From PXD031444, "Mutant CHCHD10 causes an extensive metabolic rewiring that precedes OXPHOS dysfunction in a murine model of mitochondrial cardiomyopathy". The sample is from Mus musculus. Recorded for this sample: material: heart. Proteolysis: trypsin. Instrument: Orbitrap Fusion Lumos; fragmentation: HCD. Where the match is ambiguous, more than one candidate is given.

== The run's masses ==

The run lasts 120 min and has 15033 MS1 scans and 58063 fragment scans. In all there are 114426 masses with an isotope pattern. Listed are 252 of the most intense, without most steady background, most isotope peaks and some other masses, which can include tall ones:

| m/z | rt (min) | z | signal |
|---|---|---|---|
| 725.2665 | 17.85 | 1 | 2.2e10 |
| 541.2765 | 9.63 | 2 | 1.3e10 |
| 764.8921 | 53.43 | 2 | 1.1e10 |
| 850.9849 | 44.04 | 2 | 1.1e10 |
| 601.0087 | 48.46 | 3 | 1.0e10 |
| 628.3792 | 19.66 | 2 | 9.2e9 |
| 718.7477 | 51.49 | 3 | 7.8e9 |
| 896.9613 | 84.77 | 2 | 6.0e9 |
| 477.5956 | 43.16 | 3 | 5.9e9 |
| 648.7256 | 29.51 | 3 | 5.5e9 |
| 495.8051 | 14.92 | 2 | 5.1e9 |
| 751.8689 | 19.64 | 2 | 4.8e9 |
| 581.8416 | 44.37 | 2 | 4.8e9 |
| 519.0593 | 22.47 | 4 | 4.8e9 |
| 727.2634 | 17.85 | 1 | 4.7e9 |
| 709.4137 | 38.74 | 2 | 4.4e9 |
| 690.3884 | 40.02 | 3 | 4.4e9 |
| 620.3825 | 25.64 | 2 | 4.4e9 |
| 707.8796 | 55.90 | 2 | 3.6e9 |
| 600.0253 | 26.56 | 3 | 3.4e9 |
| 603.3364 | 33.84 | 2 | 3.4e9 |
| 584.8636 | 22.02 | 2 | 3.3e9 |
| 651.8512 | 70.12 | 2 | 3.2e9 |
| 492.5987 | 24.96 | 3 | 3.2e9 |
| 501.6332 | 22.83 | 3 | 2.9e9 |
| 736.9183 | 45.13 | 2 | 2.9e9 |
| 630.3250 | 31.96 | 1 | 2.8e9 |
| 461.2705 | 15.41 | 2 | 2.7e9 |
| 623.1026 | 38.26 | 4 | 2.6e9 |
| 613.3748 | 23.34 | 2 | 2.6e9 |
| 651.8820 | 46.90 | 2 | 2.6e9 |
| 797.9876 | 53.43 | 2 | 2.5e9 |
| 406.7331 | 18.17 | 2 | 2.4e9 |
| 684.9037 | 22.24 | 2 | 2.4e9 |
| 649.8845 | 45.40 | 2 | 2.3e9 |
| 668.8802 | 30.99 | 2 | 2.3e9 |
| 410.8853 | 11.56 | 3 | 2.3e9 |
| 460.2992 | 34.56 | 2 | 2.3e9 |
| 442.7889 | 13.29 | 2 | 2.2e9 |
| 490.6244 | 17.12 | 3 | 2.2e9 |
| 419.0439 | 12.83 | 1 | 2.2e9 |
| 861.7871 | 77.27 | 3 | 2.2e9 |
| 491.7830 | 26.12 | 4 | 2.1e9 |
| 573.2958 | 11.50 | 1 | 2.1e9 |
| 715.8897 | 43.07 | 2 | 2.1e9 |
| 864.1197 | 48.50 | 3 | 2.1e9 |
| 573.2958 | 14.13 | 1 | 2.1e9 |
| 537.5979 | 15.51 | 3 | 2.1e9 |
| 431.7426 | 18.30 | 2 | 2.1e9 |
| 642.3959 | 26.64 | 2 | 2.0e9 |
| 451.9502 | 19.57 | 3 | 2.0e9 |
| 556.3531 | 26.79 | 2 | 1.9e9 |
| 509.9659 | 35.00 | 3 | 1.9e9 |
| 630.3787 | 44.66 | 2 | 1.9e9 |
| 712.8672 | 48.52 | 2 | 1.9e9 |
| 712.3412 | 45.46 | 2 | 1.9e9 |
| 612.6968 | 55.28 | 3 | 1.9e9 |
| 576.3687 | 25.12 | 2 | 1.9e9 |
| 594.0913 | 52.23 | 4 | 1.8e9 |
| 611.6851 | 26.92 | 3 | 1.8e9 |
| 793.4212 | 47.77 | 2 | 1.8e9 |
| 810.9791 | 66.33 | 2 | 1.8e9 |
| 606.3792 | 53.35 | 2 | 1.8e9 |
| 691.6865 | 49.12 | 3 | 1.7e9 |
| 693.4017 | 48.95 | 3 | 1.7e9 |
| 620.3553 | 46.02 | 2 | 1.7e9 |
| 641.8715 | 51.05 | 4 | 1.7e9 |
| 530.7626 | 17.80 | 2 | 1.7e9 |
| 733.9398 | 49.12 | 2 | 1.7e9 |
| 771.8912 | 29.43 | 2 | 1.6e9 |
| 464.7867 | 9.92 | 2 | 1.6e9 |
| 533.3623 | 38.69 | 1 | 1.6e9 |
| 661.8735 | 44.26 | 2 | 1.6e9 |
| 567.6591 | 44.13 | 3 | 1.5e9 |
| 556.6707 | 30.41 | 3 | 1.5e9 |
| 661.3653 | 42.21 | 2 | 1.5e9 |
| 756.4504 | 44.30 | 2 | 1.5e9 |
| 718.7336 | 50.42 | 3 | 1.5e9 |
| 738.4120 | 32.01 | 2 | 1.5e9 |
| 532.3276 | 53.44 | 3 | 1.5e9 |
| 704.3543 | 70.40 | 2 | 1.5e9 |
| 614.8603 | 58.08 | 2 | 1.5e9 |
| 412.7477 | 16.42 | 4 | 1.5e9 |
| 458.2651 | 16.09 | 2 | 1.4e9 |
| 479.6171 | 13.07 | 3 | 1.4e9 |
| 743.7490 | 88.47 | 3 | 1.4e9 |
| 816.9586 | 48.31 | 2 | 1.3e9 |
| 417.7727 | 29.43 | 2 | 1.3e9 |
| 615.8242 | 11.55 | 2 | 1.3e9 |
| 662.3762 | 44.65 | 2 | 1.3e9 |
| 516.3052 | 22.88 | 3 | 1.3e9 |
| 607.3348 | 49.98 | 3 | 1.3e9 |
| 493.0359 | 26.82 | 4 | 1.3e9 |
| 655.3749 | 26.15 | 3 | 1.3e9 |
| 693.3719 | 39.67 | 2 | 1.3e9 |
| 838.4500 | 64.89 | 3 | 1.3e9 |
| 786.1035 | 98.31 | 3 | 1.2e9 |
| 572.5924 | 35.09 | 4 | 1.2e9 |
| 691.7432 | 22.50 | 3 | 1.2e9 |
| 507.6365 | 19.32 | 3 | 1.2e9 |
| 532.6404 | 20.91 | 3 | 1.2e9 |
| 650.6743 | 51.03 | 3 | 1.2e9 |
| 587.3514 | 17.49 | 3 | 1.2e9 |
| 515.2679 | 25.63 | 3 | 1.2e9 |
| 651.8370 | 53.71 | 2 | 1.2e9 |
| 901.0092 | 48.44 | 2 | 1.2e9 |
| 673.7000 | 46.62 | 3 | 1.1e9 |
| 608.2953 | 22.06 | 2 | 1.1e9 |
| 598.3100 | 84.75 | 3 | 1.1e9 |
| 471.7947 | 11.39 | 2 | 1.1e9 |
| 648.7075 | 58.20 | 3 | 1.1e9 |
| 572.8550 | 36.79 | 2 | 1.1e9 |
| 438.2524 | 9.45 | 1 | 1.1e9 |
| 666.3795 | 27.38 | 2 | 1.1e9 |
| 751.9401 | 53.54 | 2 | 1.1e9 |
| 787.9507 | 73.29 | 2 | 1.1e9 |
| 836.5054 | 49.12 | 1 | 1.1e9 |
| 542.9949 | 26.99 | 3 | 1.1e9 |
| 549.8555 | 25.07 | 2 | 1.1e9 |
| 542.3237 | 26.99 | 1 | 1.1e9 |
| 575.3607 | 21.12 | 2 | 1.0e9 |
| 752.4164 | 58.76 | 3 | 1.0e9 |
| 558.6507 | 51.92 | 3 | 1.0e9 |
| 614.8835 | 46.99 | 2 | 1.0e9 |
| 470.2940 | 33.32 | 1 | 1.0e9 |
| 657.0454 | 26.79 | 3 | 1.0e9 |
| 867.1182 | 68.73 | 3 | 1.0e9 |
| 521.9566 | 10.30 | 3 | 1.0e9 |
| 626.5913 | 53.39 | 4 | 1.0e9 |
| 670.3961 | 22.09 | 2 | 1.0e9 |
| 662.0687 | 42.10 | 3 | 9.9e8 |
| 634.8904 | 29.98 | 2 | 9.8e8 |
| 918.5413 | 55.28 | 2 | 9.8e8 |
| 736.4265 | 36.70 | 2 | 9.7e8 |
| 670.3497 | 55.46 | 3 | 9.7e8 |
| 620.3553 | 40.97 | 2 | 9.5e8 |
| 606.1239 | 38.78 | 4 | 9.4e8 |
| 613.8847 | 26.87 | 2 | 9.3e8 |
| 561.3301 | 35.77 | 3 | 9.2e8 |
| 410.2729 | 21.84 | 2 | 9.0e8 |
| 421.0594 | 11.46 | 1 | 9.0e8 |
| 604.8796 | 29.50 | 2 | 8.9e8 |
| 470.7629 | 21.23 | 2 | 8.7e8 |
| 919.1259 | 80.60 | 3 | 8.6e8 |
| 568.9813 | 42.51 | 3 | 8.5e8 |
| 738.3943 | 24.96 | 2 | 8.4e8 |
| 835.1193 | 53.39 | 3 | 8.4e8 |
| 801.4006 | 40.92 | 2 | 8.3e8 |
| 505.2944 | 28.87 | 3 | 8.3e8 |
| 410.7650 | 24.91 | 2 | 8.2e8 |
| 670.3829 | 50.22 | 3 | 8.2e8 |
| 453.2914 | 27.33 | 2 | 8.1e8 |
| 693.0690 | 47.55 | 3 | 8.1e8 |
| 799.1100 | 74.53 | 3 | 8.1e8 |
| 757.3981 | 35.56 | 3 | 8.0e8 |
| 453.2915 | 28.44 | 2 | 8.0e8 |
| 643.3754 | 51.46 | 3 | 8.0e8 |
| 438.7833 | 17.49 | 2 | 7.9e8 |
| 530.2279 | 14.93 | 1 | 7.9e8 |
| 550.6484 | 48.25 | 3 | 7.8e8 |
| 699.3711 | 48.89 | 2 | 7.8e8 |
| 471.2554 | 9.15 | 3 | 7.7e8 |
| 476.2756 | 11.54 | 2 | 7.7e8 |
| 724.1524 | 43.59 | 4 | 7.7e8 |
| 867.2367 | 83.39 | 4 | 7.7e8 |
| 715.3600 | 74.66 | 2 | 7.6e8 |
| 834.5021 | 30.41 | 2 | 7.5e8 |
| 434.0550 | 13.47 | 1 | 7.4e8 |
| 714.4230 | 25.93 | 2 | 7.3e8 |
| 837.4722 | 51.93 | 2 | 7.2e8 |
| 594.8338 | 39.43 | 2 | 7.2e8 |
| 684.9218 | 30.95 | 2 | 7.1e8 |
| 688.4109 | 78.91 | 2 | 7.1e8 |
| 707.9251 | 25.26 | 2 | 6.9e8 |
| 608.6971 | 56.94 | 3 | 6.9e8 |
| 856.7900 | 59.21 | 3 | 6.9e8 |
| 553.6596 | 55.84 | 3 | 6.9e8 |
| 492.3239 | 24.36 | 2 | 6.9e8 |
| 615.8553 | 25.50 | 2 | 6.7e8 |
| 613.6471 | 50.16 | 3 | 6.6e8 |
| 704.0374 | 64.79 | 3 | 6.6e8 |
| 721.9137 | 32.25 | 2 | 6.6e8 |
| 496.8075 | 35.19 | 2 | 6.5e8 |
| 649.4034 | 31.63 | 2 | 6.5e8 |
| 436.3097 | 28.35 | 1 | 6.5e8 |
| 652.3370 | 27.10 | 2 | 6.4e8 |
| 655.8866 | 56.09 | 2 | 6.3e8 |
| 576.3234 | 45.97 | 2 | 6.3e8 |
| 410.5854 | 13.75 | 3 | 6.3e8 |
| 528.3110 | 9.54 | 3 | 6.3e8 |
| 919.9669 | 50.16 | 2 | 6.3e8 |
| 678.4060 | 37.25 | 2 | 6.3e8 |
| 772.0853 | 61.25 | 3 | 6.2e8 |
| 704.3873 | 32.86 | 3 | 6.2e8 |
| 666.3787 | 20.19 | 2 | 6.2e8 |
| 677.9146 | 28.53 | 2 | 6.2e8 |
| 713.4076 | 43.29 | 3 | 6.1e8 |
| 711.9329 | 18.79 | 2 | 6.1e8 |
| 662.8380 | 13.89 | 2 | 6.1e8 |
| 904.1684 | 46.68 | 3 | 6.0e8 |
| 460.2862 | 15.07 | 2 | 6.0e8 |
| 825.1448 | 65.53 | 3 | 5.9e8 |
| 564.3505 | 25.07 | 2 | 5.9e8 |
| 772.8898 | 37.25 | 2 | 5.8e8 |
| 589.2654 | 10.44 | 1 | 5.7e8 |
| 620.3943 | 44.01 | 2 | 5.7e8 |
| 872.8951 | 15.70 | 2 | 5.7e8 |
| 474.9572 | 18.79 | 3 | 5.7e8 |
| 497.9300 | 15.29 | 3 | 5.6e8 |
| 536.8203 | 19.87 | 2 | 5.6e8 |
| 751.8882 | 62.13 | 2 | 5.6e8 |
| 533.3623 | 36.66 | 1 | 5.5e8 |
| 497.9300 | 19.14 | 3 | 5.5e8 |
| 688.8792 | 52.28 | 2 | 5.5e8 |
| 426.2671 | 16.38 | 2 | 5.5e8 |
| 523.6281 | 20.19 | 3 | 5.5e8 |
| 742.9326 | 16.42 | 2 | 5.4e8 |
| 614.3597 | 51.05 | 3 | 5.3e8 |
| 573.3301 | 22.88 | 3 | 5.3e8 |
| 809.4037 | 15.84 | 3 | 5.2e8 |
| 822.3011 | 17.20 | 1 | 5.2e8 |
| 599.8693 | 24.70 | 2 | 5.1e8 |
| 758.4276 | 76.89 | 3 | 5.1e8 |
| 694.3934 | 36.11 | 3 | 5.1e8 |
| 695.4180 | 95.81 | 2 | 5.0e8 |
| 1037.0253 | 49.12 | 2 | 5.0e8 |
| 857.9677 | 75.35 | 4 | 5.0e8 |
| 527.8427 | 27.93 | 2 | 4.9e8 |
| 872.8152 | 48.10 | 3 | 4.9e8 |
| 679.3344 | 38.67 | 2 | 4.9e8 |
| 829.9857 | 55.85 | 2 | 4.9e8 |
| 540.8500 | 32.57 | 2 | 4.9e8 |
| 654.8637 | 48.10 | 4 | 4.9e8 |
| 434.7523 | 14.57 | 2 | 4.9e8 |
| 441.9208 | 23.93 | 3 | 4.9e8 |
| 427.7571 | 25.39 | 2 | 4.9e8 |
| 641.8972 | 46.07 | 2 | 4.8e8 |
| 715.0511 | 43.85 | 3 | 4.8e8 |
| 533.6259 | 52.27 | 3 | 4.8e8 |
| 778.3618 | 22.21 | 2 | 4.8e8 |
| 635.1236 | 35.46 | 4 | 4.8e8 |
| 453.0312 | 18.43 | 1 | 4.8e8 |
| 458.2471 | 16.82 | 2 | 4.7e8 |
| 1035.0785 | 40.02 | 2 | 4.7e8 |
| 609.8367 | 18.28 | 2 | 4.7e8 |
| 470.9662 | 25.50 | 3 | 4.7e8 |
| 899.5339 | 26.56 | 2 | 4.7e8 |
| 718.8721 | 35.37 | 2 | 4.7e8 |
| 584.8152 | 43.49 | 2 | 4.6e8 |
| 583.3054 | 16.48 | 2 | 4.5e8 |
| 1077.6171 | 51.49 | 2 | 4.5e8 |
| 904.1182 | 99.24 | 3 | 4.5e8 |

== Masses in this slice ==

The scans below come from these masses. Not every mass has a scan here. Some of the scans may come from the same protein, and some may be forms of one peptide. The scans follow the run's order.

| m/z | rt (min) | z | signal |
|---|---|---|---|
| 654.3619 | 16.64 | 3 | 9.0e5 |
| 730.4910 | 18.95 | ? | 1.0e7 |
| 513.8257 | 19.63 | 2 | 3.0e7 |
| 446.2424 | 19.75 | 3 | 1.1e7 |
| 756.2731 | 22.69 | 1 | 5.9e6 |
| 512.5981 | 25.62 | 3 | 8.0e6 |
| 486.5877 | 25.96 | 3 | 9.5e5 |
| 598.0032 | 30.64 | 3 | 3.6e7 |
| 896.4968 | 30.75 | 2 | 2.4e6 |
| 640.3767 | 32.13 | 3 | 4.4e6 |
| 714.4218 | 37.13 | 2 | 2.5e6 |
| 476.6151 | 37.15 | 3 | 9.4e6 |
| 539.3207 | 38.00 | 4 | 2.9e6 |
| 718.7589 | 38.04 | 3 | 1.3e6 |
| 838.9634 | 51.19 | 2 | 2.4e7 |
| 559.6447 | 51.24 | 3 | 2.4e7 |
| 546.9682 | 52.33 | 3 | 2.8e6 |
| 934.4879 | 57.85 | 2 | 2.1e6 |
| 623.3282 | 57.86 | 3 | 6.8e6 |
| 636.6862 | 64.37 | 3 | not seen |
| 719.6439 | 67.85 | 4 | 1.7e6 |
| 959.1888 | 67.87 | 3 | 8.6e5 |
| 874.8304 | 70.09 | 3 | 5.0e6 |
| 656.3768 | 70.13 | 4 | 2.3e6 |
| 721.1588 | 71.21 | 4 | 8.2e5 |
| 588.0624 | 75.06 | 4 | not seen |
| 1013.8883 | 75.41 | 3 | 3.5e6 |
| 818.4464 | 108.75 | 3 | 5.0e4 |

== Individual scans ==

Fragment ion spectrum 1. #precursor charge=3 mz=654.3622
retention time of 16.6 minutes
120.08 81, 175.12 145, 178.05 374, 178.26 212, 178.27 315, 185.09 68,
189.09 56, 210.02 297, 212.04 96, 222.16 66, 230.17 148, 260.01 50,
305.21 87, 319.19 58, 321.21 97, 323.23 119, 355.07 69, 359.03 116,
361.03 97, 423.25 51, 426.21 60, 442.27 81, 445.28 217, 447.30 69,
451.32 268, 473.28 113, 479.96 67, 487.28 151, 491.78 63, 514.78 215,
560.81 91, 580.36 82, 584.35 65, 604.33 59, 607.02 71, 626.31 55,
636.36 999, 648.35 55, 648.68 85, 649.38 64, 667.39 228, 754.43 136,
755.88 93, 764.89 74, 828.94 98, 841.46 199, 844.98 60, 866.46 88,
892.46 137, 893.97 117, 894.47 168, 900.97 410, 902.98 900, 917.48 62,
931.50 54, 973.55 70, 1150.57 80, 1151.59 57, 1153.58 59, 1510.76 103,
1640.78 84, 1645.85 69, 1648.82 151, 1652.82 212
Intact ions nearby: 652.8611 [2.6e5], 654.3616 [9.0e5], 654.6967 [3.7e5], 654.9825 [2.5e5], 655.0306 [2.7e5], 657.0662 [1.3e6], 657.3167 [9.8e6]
Peak labels:
y(1) +K[TMTpro] 451.32
y(2) +E 580.36
y(3) +S 667.39
y(4) +S 754.43
y(5) +S 841.46
b(4)++ 423.25
b(5) +Q 973.55
b(5)++ 487.28
b(6)++ +F 560.81
b(7)++ +S 604.33
b(10) +SSE 1510.76
b(10)++ 755.88
y(3)-H2O 649.38
p-H2O+++ 648.35
p-NH3+++ 648.68
imm F 120.08
cleaved tag 305.21
Peptide matches: {"[TMTpro]-RQQQQFSSSEK[TMTpro]": 0.99}
Protein: Trimeric intracellular cation channel type B (Tmem38b, Q9DAV9)

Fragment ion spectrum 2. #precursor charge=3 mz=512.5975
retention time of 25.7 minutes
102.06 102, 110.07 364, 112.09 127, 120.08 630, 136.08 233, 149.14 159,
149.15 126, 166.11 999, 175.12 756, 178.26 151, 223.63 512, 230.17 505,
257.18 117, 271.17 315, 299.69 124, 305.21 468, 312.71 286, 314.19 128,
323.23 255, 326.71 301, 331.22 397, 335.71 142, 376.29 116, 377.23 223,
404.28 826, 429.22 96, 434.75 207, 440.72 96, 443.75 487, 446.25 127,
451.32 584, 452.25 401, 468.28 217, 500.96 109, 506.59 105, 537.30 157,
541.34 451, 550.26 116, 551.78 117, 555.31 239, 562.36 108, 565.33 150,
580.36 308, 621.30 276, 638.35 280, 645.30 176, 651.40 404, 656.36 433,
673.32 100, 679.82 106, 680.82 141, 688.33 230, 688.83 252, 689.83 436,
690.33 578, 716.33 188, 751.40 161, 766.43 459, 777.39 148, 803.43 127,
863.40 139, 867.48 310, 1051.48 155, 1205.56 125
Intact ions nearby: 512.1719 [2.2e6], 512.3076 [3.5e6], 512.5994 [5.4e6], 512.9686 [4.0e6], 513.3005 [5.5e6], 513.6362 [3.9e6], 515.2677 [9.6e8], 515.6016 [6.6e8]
Peak labels:
y(1) +R 175.12
y(2) +R 331.22
y(2)++ 166.11
y(3) +D 446.25
y(3)++ 223.63
y(7)++ 440.72
b(1) +[TMTpro]-Y 468.28
b(2) +S 555.31
b(3) +T 656.36
b(4) +F 803.43
b(8) 1205.56
y(2)-NH3 314.19
y(3)-NH3 429.22
y(5)-NH3 645.30
y(6)-NH3 716.33
y(7)-NH3 863.40
y(9)-NH3 1051.48
b(2)-H2O 537.30
b(3)-H2O 638.35
p-H2O+++ 506.59
imm R-NH3 112.09
imm F 120.08
imm Y 136.08
cleaved tag 305.21
Peptide matches: {"[TMTpro]-YSTFATDDRR": 0.99}
Protein: Enoyl-CoA hydratase, mitochondrial (Echs1, Q8BH95)

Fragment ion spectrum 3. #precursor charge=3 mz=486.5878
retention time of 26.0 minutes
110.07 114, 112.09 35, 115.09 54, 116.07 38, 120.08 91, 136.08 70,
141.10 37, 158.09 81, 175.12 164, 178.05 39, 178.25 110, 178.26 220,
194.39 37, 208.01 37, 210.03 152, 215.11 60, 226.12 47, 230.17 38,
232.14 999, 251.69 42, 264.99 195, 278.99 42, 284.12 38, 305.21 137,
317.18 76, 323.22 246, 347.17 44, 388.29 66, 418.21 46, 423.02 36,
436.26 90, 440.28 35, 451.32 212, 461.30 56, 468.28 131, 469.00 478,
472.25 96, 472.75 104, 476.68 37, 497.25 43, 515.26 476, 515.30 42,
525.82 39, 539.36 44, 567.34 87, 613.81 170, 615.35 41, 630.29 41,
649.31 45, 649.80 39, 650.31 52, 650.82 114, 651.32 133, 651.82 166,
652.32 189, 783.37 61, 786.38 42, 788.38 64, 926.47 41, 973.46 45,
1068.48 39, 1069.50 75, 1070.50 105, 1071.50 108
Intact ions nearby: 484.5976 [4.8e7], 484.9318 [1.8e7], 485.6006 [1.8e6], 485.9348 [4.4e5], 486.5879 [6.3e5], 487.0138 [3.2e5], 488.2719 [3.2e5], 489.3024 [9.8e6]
Peak labels:
y(1) +R 175.12
y(2) +G 232.14
y(3) +D 347.17
y(4) +A 418.21
y(5) +P 515.26
y(6) +D 630.29
b(1) +[TMTpro]-Y 468.28
b(2) +F 615.35
b(5)++ +GRD 472.25
b(8)++ +PAD 613.81
y(1)-NH3 158.09
y(2)-NH3 215.11
y(5)-H2O 497.25
b(5)-NH3 926.47
a(1) 440.28
int DPA 284.12
imm R-NH3 112.09
imm F 120.08
imm Y 136.08
cleaved tag 305.21
b(5)++ isotope 472.75
Peptide matches: {"[TMTpro]-YFGRDPADGR": 0.99}
Protein: Polyribonucleotide nucleotidyltransferase 1, mitochondrial (Pnpt1, Q8K1R3)

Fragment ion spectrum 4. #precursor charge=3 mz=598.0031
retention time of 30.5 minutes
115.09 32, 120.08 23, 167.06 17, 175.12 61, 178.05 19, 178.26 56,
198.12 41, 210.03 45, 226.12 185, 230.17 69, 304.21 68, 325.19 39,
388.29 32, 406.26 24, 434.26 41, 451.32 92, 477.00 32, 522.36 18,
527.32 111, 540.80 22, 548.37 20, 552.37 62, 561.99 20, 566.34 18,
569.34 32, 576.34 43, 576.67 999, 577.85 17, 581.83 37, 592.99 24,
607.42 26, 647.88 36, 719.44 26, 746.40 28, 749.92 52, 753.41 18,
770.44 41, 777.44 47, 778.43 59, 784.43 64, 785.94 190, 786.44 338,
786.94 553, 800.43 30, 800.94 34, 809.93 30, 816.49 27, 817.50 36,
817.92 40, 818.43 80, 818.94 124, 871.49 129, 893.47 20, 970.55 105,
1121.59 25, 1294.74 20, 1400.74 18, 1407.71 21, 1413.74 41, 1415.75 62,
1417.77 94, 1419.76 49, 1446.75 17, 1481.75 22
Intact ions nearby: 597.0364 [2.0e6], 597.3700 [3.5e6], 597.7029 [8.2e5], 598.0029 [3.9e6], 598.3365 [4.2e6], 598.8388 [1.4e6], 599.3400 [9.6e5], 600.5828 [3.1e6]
Peak labels:
y(1) +R 175.12
y(2) +K[TMTpro] 607.42
y(2)++ 304.21
y(6)++ 527.32
y(7)++ +T 577.85
b(1) +[TMTpro]-E 434.26
y(3)-NH3 719.44
y(7)-NH3++ 569.34
b(5)-CH4SO 746.40
b(6)-CH4SO 893.47
b(8)-CH4SO 1121.59
b(9)-H2O++ 800.43
a(1) 406.26
p-CH4SO+++ 576.67
imm F 120.08
b(9)-H2O++ isotope 800.94
Peptide matches: {"[TMTpro]-EGM[Oxidation]TAFVEK[TMTpro]R": 0.90}
Protein: Enoyl-CoA hydratase, mitochondrial (Echs1, Q8BH95)

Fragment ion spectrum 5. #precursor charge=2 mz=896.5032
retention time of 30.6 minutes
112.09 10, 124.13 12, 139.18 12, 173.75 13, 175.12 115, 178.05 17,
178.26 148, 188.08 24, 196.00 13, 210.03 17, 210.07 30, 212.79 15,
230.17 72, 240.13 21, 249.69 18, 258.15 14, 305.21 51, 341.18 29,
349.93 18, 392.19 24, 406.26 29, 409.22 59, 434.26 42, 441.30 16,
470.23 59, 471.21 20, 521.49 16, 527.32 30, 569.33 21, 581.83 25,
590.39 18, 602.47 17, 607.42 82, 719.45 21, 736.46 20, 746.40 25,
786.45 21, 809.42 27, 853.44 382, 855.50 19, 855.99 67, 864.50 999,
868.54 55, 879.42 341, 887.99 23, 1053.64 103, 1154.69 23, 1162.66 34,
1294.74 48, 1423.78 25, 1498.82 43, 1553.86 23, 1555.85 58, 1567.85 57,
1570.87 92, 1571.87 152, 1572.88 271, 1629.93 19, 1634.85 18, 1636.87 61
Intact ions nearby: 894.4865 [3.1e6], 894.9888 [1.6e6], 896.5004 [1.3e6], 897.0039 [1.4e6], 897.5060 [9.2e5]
Same neutral mass as scan 4, in a different charge state and at about the same time. Shared peaks include that scan's b(1), y(1), y(2) and y(6)++.
Peak labels:
y(1) +R 175.12
y(2) +K[TMTpro] 607.42
y(3) +E 736.46
y(6) +AFV 1053.64
y(6)++ 527.32
y(7) +T 1154.69
b(1) +[TMTpro]-E 434.26
y(2)-NH3 590.39
y(7)-NH3++ 569.33
y(9)-CH4SO 1294.74
b(5)-CH4SO 746.40
a(1) 406.26
p-CH4SO++ 864.50
p-NH3++ 887.99
imm R-NH3 112.09
cleaved tag 305.21
Peptide matches: {"[TMTpro]-EGM[Oxidation]TAFVEK[TMTpro]R": 0.90}
Protein: Enoyl-CoA hydratase, mitochondrial (Echs1, Q8BH95)

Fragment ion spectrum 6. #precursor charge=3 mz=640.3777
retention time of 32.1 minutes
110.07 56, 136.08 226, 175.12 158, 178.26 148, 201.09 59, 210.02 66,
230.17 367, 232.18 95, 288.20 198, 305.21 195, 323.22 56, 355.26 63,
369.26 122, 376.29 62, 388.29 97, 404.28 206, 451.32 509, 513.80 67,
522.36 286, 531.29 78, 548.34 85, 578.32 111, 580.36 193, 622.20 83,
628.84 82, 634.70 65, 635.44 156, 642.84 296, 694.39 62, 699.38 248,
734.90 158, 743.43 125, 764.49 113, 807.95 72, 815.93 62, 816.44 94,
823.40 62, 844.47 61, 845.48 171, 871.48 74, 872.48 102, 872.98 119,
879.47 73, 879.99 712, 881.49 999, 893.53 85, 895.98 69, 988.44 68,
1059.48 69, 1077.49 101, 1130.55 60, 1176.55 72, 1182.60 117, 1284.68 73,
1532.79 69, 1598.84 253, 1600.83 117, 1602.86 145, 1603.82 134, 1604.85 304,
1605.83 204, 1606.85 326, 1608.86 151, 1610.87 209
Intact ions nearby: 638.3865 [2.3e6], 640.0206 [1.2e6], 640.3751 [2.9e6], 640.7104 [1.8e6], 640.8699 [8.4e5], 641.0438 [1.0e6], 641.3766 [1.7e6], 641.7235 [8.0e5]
Peak labels:
y(1) +K[TMTpro] 451.32
y(2) +A 522.36
y(3) +L 635.44
y(4) +E 764.49
y(5) +E 893.53
y(7) +C[Carbamidomethyl]E 1182.60
b(1)++ +[TMTpro]-K[TMTpro] 369.26
b(3)++ +C[Carbamidomethyl]E 513.80
b(4)++ +E 578.32
b(5) +E 1284.68
b(5)++ 642.84
b(6)++ +L 699.38
b(7)++ +A 734.90
p-NH3+++ 634.70
cleaved tag 305.21
Peptide matches: {"[TMTpro]-K[TMTpro]C[Carbamidomethyl]EEELAK[TMTpro]": 0.99}
Protein: Kinesin-1 heavy chain (Kif5b, Q61768)

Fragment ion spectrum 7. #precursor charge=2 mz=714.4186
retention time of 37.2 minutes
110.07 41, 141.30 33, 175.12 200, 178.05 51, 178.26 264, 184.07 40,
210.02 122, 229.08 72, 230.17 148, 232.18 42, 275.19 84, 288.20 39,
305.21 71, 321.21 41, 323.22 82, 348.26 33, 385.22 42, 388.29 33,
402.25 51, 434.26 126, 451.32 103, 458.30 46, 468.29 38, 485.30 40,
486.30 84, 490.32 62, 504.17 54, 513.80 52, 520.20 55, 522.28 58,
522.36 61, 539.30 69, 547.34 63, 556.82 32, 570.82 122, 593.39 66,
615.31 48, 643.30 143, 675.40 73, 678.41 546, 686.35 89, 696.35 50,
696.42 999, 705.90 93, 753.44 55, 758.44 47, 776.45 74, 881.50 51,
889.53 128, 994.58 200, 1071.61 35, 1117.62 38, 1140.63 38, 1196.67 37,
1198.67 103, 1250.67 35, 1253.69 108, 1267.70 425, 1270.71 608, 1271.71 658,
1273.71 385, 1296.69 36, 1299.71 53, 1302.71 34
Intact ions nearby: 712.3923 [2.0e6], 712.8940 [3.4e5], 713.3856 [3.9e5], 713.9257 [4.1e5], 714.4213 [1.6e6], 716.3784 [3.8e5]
Peak labels:
y(1) +R 175.12
y(2) +L 288.20
y(3) +N 402.25
y(4) +H 539.30
y(6) +TL 753.44
y(7) +Q 881.50
y(8) +L 994.58
b(1) +[TMTpro]-E 434.26
b(2) +L 547.34
b(3) +Q 675.40
b(4) +T 776.45
b(5) +L 889.53
b(6)++ +H 513.80
b(7) +N 1140.63
b(7)++ 570.82
y(3)-NH3 385.22
y(4)-NH3 522.28
b(4)-H2O 758.44
p-NH3++ 705.90
imm H 110.07
cleaved tag 305.21
Peptide matches: {"[TMTpro]-ELQTLHNLR": 0.99}
Protein: Kinesin-1 heavy chain (Kif5b, Q61768) (or a close relative)

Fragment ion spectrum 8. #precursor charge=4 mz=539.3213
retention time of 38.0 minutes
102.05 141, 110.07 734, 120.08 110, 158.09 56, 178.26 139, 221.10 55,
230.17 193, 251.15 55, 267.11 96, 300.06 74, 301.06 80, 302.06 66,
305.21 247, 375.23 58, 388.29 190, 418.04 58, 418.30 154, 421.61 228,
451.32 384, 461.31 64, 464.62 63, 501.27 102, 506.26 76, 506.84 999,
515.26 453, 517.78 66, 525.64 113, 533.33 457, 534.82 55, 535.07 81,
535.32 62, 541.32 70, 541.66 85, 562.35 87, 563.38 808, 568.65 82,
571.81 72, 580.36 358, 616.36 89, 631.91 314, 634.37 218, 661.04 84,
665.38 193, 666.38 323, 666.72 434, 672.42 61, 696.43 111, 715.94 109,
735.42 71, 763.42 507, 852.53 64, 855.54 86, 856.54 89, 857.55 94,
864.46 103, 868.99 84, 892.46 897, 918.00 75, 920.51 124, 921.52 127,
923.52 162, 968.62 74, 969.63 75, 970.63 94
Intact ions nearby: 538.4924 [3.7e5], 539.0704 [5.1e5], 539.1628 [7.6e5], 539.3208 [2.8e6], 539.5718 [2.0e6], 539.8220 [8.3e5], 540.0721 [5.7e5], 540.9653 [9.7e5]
Peak labels:
y(1) +K[TMTpro] 451.32
y(2) +E 580.36
y(3)++ +K[TMTpro] 506.84
y(4)++ +L 563.38
y(5)++ +H 631.91
y(5)+++ 421.61
y(6)++ +E 696.43
y(6)+++ 464.62
y(8)+++ +TE 541.32
y(9)++ +D 868.99
b(1) +[TMTpro]-L 418.30
b(2) +D 533.33
b(3) +T 634.37
b(4) +E 763.42
b(5) +E 892.46
b(6)++ +H 515.26
b(7)++ +L 571.81
b(8)+++ +K[TMTpro] 525.64
b(9)+++ +E 568.65
y(2)-H2O 562.35
b(3)-H2O 616.36
b(6)-H2O++ 506.26
a(4) 735.42
a(5) 864.46
p-H2O++++ 534.82
int HL 251.15
int EH 267.11
imm E 102.05
imm H 110.07
cleaved tag 305.21
p-H2O++++ isotope 535.07
p-H2O++++ 2nd isotope 535.32
y(8)+++ isotope 541.66
Peptide matches: {"[TMTpro]-LDTEEHLK[TMTpro]EK[TMTpro]": 0.99}
Protein: Polyribonucleotide nucleotidyltransferase 1, mitochondrial (Pnpt1, Q8K1R3)

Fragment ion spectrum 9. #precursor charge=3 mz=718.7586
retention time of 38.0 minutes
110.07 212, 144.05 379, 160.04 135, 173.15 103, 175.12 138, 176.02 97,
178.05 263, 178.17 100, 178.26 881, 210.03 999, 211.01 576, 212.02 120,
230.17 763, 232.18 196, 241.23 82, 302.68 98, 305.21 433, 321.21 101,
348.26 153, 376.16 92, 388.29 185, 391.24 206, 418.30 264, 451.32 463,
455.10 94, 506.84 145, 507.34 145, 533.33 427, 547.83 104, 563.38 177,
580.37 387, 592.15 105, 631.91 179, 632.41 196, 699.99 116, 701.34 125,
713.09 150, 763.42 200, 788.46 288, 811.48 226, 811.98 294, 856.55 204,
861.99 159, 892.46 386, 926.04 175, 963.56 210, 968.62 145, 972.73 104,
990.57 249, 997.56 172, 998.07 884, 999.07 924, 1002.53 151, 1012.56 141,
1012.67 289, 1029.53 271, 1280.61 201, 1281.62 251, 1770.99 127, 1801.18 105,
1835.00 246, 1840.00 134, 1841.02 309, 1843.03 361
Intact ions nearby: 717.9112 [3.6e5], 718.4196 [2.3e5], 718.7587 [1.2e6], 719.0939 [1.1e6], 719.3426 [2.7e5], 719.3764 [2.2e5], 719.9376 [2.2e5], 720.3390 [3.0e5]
Same neutral mass as scan 8, at another charge and at about the same time. The peaks in common include scan 8's b(2), b(4), b(5), y(1), y(2), y(3)++, y(4)++ and y(5)++.
Peak labels:
y(1) +K[TMTpro] 451.32
y(2) +E 580.37
y(3) +K[TMTpro] 1012.67
y(3)++ 506.84
y(4)++ +L 563.38
y(5)++ +H 631.91
y(8)++ +TEE 811.48
b(1) +[TMTpro]-L 418.30
b(2) +D 533.33
b(4) +TE 763.42
b(5) +E 892.46
b(6) +H 1029.53
imm H 110.07
cleaved tag 305.21
y(3)++ isotope 507.34
y(5)++ isotope 632.41
y(8)++ isotope 811.98
Peptide matches: {"[TMTpro]-LDTEEHLK[TMTpro]EK[TMTpro]": 0.99}
Protein: Polyribonucleotide nucleotidyltransferase 1, mitochondrial (Pnpt1, Q8K1R3)

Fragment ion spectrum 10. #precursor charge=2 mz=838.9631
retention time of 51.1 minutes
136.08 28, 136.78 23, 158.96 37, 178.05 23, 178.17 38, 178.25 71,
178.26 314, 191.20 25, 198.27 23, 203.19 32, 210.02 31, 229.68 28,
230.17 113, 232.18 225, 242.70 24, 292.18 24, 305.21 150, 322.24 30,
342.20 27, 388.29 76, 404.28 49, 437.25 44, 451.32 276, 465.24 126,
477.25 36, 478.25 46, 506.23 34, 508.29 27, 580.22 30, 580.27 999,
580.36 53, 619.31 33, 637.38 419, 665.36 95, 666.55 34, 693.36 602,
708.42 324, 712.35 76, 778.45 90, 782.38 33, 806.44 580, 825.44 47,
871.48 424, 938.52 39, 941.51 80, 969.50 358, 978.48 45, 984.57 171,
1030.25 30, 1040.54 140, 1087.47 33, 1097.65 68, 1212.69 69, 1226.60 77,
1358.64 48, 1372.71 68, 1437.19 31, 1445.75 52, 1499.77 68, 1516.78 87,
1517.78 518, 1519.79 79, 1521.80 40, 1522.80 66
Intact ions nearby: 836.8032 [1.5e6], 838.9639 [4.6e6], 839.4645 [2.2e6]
Peak labels:
y(1) +K[TMTpro] 451.32
y(2) +E 580.36
y(3) +G 637.38
y(4) +A 708.42
y(5) +Y 871.48
y(6) +I 984.57
y(7) +I 1097.65
y(8) +D 1212.69
b(1) +[TMTpro]-C[Carbamidomethyl] 465.24
b(2) +D 580.27
b(3) +I 693.36
b(4) +I 806.44
b(5) +Y 969.50
b(6) +A 1040.54
b(8) +GE 1226.60
a(1) 437.25
a(3) 665.36
a(4) 778.45
a(5) 941.51
int DII 342.20
imm Y 136.08
cleaved tag 305.21
Peptide matches: {"[TMTpro]-C[Carbamidomethyl]DIIYAGEK[TMTpro]": 0.99}
Protein: Enoyl-CoA hydratase, mitochondrial (Echs1, Q8BH95)

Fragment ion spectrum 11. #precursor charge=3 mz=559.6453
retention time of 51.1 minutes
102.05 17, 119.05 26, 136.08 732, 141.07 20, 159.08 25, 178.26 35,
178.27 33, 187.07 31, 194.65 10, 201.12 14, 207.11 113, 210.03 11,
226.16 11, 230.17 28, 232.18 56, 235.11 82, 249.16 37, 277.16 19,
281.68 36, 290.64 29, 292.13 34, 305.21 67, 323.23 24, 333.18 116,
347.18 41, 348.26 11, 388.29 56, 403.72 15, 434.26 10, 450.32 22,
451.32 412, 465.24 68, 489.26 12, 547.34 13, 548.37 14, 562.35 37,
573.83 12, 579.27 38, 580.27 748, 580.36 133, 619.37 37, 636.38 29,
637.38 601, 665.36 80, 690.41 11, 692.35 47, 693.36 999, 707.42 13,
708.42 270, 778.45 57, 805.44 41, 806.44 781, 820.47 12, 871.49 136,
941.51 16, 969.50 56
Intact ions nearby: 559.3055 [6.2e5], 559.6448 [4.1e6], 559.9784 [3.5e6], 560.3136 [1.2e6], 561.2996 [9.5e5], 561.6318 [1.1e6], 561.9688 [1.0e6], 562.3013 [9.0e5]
The same neutral mass as scan 10, at another charge and at about the same time. The peaks in common include scan 10's b(2), b(3), b(4), b(5), y(1), y(3), y(4) and y(5).
Peak labels:
y(1) +K[TMTpro] 451.32
y(1)++ 226.16
y(3) +GE 637.38
y(4) +A 708.42
y(5) +Y 871.49
b(1) +[TMTpro]-C[Carbamidomethyl] 465.24
b(2) +D 580.27
b(3) +I 693.36
b(4) +I 806.44
b(5) +Y 969.50
y(2)-H2O 562.35
y(2)-H2O++ 281.68
y(3)-H2O 619.37
y(4)-H2O 690.41
a(3) 665.36
a(4) 778.45
a(5) 941.51
int GE-CO 159.08
int GE 187.07
int YA-CO 207.11
int YA 235.11
int IY-CO 249.16
int IY 277.16
int YAG 292.13
imm E 102.05
imm Y 136.08
cleaved tag 305.21
Peptide matches: {"[TMTpro]-C[Carbamidomethyl]DIIYAGEK[TMTpro]": 0.99}
Protein: Enoyl-CoA hydratase, mitochondrial (Echs1, Q8BH95)

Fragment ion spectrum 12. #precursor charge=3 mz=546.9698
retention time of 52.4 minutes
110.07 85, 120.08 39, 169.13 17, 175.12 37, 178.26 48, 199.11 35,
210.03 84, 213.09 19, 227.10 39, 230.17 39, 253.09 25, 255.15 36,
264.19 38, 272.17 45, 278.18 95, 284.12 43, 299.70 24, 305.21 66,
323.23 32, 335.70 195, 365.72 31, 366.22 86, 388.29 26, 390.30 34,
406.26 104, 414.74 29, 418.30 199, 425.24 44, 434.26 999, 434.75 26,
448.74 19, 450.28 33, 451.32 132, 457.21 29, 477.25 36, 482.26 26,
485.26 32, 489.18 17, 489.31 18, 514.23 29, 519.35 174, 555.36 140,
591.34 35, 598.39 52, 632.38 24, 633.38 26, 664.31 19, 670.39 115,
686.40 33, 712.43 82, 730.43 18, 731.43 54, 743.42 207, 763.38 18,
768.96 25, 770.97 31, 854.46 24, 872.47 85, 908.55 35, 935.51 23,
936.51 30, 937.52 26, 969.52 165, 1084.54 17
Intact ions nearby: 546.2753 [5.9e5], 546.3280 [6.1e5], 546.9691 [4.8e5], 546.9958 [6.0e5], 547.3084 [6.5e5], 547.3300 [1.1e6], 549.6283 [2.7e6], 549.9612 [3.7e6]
Peak labels:
y(1) +R 175.12
y(2) +P 272.17
y(6) 686.40
y(7) +G 743.42
y(8) +E 872.47
y(9) +P 969.52
y(9)++ 485.26
b(1) +[TMTpro]-L 418.30
b(2) +H 555.36
b(2)++ 278.18
b(3) +D 670.39
b(3)++ 335.70
b(5)++ +PE 448.74
b(6)++ +G 477.25
b(7) +M 1084.54
y(2)-NH3 255.15
y(8)-H2O 854.46
a(1) 390.30
int PEG 284.12
imm H 110.07
cleaved tag 305.21
Peptide matches: {"[TMTpro]-LHDPEGMGIIPR": 0.99}
Protein: Kinesin-1 heavy chain (Kif5b, Q61768)

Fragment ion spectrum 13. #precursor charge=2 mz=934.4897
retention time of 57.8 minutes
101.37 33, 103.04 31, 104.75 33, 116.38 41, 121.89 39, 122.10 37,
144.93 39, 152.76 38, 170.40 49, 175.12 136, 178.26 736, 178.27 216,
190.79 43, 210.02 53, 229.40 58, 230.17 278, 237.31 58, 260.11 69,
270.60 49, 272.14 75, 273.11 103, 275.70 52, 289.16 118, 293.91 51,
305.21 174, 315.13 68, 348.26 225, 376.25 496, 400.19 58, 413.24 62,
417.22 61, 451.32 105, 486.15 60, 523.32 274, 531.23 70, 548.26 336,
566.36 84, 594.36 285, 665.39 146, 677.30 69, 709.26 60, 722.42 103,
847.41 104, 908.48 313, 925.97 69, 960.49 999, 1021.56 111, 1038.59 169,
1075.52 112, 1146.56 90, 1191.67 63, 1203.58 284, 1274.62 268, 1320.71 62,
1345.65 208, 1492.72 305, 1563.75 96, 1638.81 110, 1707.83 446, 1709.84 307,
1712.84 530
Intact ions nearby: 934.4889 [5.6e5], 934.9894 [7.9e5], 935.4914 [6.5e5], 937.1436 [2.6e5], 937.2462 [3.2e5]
Peak labels:
y(1) +R 175.12
y(2) +N 289.16
y(3) +Q 417.22
y(4) +M 548.26
y(5) +E 677.30
y(6) +K[Acetyl] 847.41
y(7) +I 960.49
y(8) +D 1075.52
y(9) +A 1146.56
y(10) +G 1203.58
y(11) +A 1274.62
y(12) +A 1345.65
y(13) +F 1492.72
b(1) +[TMTpro]-A 376.25
b(2) +F 523.32
b(3) +A 594.36
b(4) +A 665.39
b(5) +G 722.42
b(7) +AD 908.48
b(8) +I 1021.56
b(9) +K[Acetyl] 1191.67
b(10) +E 1320.71
y(2)-NH3 272.14
y(3)-NH3 400.19
y(4)-NH3 531.23
a(1) 348.26
a(3) 566.36
p-NH3++ 925.97
int MQ 260.11
int AGAD 315.13
cleaved tag 305.21
Peptide matches: {"[TMTpro]-AFAAGADIK[Acetyl]EMQNR": 0.90}
Protein: Enoyl-CoA hydratase, mitochondrial (Echs1, Q8BH95)

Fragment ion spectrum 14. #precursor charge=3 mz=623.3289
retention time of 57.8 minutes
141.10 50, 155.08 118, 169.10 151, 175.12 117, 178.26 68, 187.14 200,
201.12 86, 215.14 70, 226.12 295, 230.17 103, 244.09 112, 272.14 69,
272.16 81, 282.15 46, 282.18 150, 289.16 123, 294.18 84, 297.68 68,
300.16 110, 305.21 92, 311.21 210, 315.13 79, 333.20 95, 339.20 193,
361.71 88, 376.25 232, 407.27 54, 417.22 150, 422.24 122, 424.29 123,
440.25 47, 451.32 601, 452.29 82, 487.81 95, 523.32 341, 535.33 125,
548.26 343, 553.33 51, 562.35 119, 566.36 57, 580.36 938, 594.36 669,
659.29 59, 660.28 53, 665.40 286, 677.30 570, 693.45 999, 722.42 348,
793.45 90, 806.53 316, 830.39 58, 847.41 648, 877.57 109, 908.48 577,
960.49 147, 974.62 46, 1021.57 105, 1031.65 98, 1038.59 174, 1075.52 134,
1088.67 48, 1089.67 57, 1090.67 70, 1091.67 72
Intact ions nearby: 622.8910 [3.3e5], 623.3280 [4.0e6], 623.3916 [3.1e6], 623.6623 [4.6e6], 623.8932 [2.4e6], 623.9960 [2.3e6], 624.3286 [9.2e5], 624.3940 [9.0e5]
Same neutral mass as scan 13, in a different charge state and at about the same time. The peaks in common include that scan's y(1), y(2), y(3), y(4), y(5), y(6), y(7) and y(8).
Peak labels:
y(1) +R 175.12
y(2) +N 289.16
y(3) +Q 417.22
y(4) +M 548.26
y(5) +E 677.30
y(6) +K[Acetyl] 847.41
y(7) +I 960.49
y(8) +D 1075.52
b(1) +[TMTpro]-A 376.25
b(2) +F 523.32
b(3) +A 594.36
b(4) +A 665.40
b(5) +G 722.42
b(6) +A 793.45
b(7) +D 908.48
b(8) +I 1021.57
y(2)-NH3 272.14
y(5)-H2O 659.29
y(5)-NH3 660.28
y(6)-NH3 830.39
a(3) 566.36
int GAD 244.09
int K[Acetyl]E-CO 272.16
int K[Acetyl]E-H2O 282.15
int K[Acetyl]E 300.16
int AGAD 315.13
cleaved tag 305.21
Peptide matches: {"[TMTpro]-AFAAGADIK[Acetyl]EMQNR": 0.90}
Protein: Enoyl-CoA hydratase, mitochondrial (Echs1, Q8BH95)

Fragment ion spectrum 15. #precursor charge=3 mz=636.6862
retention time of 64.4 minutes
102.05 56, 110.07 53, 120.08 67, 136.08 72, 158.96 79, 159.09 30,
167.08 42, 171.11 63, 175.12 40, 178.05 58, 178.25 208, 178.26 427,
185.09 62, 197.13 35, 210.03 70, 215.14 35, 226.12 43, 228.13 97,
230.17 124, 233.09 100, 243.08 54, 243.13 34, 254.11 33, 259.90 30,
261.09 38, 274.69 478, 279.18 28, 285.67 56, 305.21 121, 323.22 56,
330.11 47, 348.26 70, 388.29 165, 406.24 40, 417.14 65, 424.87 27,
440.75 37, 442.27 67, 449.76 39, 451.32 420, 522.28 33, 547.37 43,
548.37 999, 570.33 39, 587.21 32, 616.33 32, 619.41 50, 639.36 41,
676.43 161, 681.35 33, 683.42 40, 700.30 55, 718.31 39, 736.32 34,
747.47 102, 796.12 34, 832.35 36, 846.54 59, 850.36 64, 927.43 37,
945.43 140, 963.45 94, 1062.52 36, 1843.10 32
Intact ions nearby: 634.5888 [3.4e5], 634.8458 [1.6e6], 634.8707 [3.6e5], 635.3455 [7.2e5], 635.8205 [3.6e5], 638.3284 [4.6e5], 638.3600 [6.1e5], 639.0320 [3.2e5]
Peak labels:
y(1) +K[TMTpro] 451.32
y(2) +P 548.37
y(2)++ 274.69
y(3) +A 619.41
y(4) +G 676.43
y(5) +A 747.47
y(6) +V 846.54
b(2) +EM 261.09
b(7) 736.32
b(8) +N 850.36
b(9) +L 963.45
b(10) +V 1062.52
b(2)-H2O 243.08
b(3)-H2O 330.11
b(4)-H2O 417.14
b(7)-H2O 718.31
b(8)-H2O 832.35
b(9)-H2O 945.43
a(1) 102.05
a(2) 233.09
int VA 171.11
int TL-H2O 197.13
int TL 215.14
int GAP 226.12
int LN 228.13
cleaved tag 305.21
Peptide matches: {"EMSSSTLNLVVAGAPK[TMTpro]": 0.99}
Protein: Polyribonucleotide nucleotidyltransferase 1, mitochondrial (Pnpt1, Q8K1R3)

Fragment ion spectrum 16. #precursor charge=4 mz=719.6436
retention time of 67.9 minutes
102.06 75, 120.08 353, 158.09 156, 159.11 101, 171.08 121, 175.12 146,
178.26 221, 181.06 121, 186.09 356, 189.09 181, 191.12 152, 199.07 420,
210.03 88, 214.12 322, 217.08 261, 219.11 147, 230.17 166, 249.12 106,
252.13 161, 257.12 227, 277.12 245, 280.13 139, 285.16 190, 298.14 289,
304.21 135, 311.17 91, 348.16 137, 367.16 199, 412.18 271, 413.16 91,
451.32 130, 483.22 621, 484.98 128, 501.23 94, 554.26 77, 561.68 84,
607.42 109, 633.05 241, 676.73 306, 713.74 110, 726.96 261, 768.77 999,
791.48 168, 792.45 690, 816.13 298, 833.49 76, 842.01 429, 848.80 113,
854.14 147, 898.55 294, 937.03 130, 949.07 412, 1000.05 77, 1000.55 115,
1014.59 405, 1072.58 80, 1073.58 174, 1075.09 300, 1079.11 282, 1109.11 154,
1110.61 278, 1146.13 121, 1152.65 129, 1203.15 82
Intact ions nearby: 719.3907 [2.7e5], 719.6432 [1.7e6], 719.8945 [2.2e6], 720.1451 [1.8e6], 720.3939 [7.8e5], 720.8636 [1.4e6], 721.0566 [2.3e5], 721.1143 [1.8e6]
Peak labels:
y(1) +R 175.12
y(2) +K[TMTpro] 607.42
y(2)++ 304.21
y(7)++ 726.96
y(7)+++ 484.98
y(8)++ +E 791.48
y(9)++ +T 842.01
y(9)+++ 561.68
y(10)++ +L 898.55
y(11)++ +T 949.07
y(11)+++ 633.05
y(12)++ +M 1014.59
y(12)+++ 676.73
y(13)++ +E 1079.11
y(14)++ +F 1152.65
y(14)+++ 768.77
y(15)+++ +A 792.45
y(16)+++ +A 816.13
y(17)+++ +N 854.14
b(2) +ES 217.08
b(5) +VNA 501.23
y(1)-NH3 158.09
y(9)-NH3++ 833.49
b(2)-H2O 199.07
b(3)-H2O 298.14
b(4)-H2O 412.18
b(4)-NH3 413.16
b(5)-H2O 483.22
b(6)-H2O 554.26
a(1) 102.06
a(2) 189.09
int NA 186.09
int AF-CO 191.12
int VN 214.12
int AF 219.11
int FE-CO 249.12
int NAA 257.12
int FE 277.12
int VNA 285.16
int AFE 348.16
imm F 120.08
Peptide matches: {"ESVNAAFEMTLTEGNK[TMTpro]LEK[TMTpro]R": 0.99}
Protein: Enoyl-CoA hydratase, mitochondrial (Echs1, Q8BH95)

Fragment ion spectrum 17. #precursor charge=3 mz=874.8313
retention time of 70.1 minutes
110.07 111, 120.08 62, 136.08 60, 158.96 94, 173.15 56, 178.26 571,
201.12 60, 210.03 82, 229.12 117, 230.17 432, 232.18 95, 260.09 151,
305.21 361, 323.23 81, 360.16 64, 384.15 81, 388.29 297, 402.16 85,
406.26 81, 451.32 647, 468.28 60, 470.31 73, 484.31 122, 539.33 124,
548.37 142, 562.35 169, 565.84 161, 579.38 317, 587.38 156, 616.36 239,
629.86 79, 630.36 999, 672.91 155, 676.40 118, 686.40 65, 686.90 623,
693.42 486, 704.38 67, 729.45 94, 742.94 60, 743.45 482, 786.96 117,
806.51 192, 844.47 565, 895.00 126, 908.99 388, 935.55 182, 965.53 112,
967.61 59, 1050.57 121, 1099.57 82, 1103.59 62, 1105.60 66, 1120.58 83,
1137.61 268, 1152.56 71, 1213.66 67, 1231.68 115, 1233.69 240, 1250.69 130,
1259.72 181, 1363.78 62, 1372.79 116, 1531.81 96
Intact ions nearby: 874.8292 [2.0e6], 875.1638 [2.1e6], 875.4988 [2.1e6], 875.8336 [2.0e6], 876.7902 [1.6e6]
Peak labels:
y(1) +K[TMTpro] 451.32
y(2) +Q 579.38
y(3) +N 693.42
y(4) +L 806.51
y(5) +E 935.55
y(5)++ 468.28
y(6) +D 1050.57
y(7) +S 1137.61
y(8) +L 1250.69
y(9) +L 1363.78
b(1) +[TMTpro]-T 406.26
b(3) +K[TMTpro]E 967.61
b(3)++ 484.31
b(4)++ +Y 565.84
b(5) +E 1259.72
b(5)++ 630.36
b(6) +L 1372.79
b(6)++ 686.90
b(7)++ +L 743.45
b(8)++ +S 786.96
b(9)++ +D 844.47
b(10)++ +E 908.99
b(11)++ +L 965.53
y(2)-NH3 562.35
y(3)-NH3 676.40
y(7)-NH3 1120.58
int LS 201.12
imm Y 136.08
cleaved tag 305.21
Peptide matches: {"[TMTpro]-TK[TMTpro]EYELLSDELNQK[TMTpro]": 0.99}
Protein: Kinesin-1 heavy chain (Kif5b, Q61768)

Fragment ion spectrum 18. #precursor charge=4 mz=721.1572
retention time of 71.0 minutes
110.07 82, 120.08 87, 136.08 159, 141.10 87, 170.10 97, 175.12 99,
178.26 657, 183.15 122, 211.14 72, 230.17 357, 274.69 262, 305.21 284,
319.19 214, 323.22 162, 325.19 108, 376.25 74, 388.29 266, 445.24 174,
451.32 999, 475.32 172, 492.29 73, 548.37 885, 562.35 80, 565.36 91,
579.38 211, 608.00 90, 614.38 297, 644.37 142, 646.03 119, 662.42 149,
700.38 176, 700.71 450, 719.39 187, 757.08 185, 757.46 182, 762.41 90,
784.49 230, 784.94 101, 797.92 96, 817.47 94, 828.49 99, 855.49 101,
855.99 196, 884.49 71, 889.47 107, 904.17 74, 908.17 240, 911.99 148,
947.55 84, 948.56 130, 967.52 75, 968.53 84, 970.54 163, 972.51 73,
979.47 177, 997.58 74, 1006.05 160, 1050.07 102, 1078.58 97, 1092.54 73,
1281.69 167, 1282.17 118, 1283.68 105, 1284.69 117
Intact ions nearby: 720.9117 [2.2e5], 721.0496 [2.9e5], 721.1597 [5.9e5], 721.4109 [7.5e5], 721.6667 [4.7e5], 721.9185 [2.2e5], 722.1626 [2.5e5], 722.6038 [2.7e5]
Peak labels:
y(1) +K[TMTpro] 451.32
y(2) +Y 614.38
y(4) +GL 784.49
y(5) +Y 947.55
b(5) 889.47
b(5)++ 445.24
b(10)+++ 608.00
imm Y 136.08
cleaved tag 305.21
Peptide matches: {"[TMTpro]-SRPEDEELK[TMTpro]ELYGLYK[TMTpro]": 0.90}
Protein: Acyl-CoA-binding domain-containing protein 7 (Acbd7, Q9D258)

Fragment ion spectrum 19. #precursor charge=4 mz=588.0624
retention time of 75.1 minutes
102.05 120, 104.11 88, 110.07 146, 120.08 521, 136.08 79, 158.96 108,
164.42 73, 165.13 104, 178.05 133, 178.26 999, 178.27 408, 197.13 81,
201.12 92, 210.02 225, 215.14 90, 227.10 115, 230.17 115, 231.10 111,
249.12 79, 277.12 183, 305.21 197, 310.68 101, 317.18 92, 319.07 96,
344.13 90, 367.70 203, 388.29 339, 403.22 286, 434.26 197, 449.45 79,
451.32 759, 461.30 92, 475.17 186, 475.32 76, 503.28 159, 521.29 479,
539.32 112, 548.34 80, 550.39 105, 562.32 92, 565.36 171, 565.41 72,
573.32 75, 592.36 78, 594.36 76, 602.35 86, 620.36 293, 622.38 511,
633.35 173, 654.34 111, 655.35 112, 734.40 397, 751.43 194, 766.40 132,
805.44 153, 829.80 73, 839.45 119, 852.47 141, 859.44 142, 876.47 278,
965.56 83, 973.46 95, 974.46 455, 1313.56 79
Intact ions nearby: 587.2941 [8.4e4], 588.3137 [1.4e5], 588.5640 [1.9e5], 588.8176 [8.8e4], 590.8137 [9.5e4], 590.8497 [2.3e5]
Peak labels:
y(1) +K[TMTpro] 451.32
y(2) +N 565.36
y(3) +G 622.38
y(4) +E 751.43
y(5) +T 852.47
y(6) +L 965.56
b(1) +[TMTpro]-E 434.26
b(2) +S 521.29
b(3) +V 620.36
b(4) +N 734.40
b(5) +A 805.44
b(6) +A 876.47
y(2)-NH3 548.34
y(4)-NH3++ 367.70
b(2)-H2O 503.28
b(3)-H2O 602.35
b(6)-NH3 859.44
a(3) 592.36
int TL-H2O 197.13
int TL 215.14
int TE 231.10
int FE-CO 249.12
int FE 277.12
imm E 102.05
imm F 120.08
cleaved tag 305.21
Peptide matches: {"[TMTpro]-ESVNAAFEMTLTEGNK[TMTpro]": 0.99}
Protein: Enoyl-CoA hydratase, mitochondrial (Echs1, Q8BH95)

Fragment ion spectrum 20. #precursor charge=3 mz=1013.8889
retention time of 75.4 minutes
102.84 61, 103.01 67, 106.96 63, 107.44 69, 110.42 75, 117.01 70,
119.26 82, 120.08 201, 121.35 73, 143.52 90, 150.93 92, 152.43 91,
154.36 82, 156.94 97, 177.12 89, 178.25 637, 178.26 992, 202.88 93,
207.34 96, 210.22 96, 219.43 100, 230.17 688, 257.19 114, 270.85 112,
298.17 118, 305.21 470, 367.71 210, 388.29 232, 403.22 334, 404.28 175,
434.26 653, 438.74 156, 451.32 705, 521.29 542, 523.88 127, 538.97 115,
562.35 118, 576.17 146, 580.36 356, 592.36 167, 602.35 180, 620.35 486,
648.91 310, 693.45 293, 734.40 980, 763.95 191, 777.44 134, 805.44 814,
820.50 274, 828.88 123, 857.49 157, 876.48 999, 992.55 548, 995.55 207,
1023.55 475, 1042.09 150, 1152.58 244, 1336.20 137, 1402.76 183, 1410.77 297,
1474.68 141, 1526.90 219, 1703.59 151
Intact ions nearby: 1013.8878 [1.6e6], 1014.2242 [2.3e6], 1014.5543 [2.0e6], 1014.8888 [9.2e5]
Relative to scan 19, this peptide measures about 690.42 Da heavier. Shared peaks include scan 19's b(1), b(2), b(3), b(4), b(5), b(6) and y(1).
Peak labels:
y(1) +K[TMTpro] 451.32
y(2) +E 580.36
y(3) +L 693.45
y(6)++ +GNK[TMTpro] 648.91
y(8) +TE 1526.90
y(8)++ 763.95
y(9)++ +L 820.50
b(1) +[TMTpro]-E 434.26
b(2) +S 521.29
b(3) +V 620.35
b(4) +N 734.40
b(5) +A 805.44
b(6) +A 876.48
b(7) +F 1023.55
b(8) +E 1152.58
y(2)-H2O 562.35
b(3)-H2O 602.35
a(3) 592.36
a(7) 995.55
p-CH4SO+++ 992.55
imm F 120.08
cleaved tag 305.21
Peptide matches: {"[TMTpro]-ESVNAAFEM[Oxidation]TLTEGNK[TMTpro]LEK[TMTpro]": 0.99}
Protein: Enoyl-CoA hydratase, mitochondrial (Echs1, Q8BH95)

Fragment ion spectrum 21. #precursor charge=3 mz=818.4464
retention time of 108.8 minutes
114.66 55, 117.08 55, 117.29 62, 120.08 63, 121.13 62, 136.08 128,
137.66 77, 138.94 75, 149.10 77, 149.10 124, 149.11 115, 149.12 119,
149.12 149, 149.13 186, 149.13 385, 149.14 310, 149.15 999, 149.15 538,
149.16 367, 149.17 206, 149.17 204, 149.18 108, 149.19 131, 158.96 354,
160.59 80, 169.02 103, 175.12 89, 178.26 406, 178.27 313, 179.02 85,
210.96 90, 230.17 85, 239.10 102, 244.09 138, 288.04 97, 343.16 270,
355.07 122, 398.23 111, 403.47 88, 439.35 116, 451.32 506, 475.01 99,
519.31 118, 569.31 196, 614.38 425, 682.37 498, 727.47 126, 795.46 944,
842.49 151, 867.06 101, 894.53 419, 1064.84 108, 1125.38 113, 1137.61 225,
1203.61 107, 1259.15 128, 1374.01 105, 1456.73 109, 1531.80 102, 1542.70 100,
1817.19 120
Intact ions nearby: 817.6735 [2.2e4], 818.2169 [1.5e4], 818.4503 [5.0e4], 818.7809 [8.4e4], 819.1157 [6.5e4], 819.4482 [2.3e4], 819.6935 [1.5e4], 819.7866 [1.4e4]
Peak labels:
y(1) +K[TMTpro] 451.32
y(2) +Y 614.38
y(3) +L 727.47
y(4) +D 842.49
y(7) +MET 1203.61
b(2) +[TMTpro]-DV 519.31
b(3) +Y 682.37
b(4) +I 795.46
b(5) +V 894.53
b(7) +QD 1137.61
int VQD 343.16
imm Y 136.08
Peptide matches: {"[TMTpro]-DVYIVQDLMETDLYK[TMTpro]": 0.99}
Protein: Mitogen-activated protein kinase 3 (Mapk3, Q63844) (or a close relative)

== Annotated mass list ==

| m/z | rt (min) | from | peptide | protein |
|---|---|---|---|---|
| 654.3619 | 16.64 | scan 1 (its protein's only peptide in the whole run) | [TMTpro]-RQQQQFSSSEK[TMTpro] | Tmem38b (rests on one peptide) |
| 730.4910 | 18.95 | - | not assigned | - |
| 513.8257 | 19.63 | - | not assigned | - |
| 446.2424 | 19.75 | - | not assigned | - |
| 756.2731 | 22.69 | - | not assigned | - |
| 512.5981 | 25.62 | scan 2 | [TMTpro]-YSTFATDDRR | Echs1 |
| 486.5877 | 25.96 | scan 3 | [TMTpro]-YFGRDPADGR | Pnpt1 |
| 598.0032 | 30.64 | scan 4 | [TMTpro]-EGM[Oxidation]TAFVEK[TMTpro]R | Echs1 |
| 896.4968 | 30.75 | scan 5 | [TMTpro]-EGM[Oxidation]TAFVEK[TMTpro]R | Echs1 |
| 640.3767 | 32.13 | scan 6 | [TMTpro]-K[TMTpro]C[Carbamidomethyl]EEELAK[TMTpro] | Kif5b |
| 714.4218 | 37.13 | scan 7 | [TMTpro]-ELQTLHNLR | Kif5b (or a close relative) |
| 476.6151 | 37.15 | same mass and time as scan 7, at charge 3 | [TMTpro]-ELQTLHNLR | Kif5b (or a close relative) |
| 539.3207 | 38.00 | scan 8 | [TMTpro]-LDTEEHLK[TMTpro]EK[TMTpro] | Pnpt1 |
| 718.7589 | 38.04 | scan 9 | [TMTpro]-LDTEEHLK[TMTpro]EK[TMTpro] | Pnpt1 |
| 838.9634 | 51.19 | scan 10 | [TMTpro]-C[Carbamidomethyl]DIIYAGEK[TMTpro] | Echs1 |
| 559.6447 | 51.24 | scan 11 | [TMTpro]-C[Carbamidomethyl]DIIYAGEK[TMTpro] | Echs1 |
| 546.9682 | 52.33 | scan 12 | [TMTpro]-LHDPEGMGIIPR | Kif5b |
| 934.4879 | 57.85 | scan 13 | [TMTpro]-AFAAGADIK[Acetyl]EMQNR | Echs1 |
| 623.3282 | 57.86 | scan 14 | [TMTpro]-AFAAGADIK[Acetyl]EMQNR | Echs1 |
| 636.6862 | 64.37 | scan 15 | EMSSSTLNLVVAGAPK[TMTpro] | Pnpt1 |
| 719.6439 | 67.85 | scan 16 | ESVNAAFEMTLTEGNK[TMTpro]LEK[TMTpro]R | Echs1 |
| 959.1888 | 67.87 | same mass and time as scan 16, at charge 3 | ESVNAAFEMTLTEGNK[TMTpro]LEK[TMTpro]R | Echs1 |
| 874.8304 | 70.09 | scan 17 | [TMTpro]-TK[TMTpro]EYELLSDELNQK[TMTpro] | Kif5b |
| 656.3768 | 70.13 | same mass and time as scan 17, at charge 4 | [TMTpro]-TK[TMTpro]EYELLSDELNQK[TMTpro] | Kif5b |
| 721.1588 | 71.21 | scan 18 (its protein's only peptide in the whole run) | [TMTpro]-SRPEDEELK[TMTpro]ELYGLYK[TMTpro] | Acbd7 (rests on one peptide) |
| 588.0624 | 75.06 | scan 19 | [TMTpro]-ESVNAAFEMTLTEGNK[TMTpro] | Echs1 |
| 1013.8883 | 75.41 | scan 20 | [TMTpro]-ESVNAAFEM[Oxidation]TLTEGNK[TMTpro]LEK[TMTpro] | Echs1 |
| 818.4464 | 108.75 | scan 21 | [TMTpro]-DVYIVQDLMETDLYK[TMTpro] | Mapk3 (or a close relative) |

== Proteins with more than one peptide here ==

- Scans 2, 4, 5, 10, 11, 13, 14, 16, 19 and 20: 7 peptides of Enoyl-CoA hydratase, mitochondrial (Echs1, Q8BH95). These scans cover residues 93-106, 149-157, 242-261 and 264-283 of its 290 residues.
- Scans 3, 8, 9 and 15: 3 peptides of Polyribonucleotide nucleotidyltransferase 1, mitochondrial (Pnpt1, Q8K1R3). These scans cover residues 208-223, 318-327 and 735-744 of its 783 residues.
- Scans 6, 7, 12 and 17: 4 peptides of Kinesin-1 heavy chain (Kif5b, Q61768). These scans cover residues 99-110, 420-427, 513-526 and 792-800 of its 963 residues. 1 of the peptides could also come from a close relative.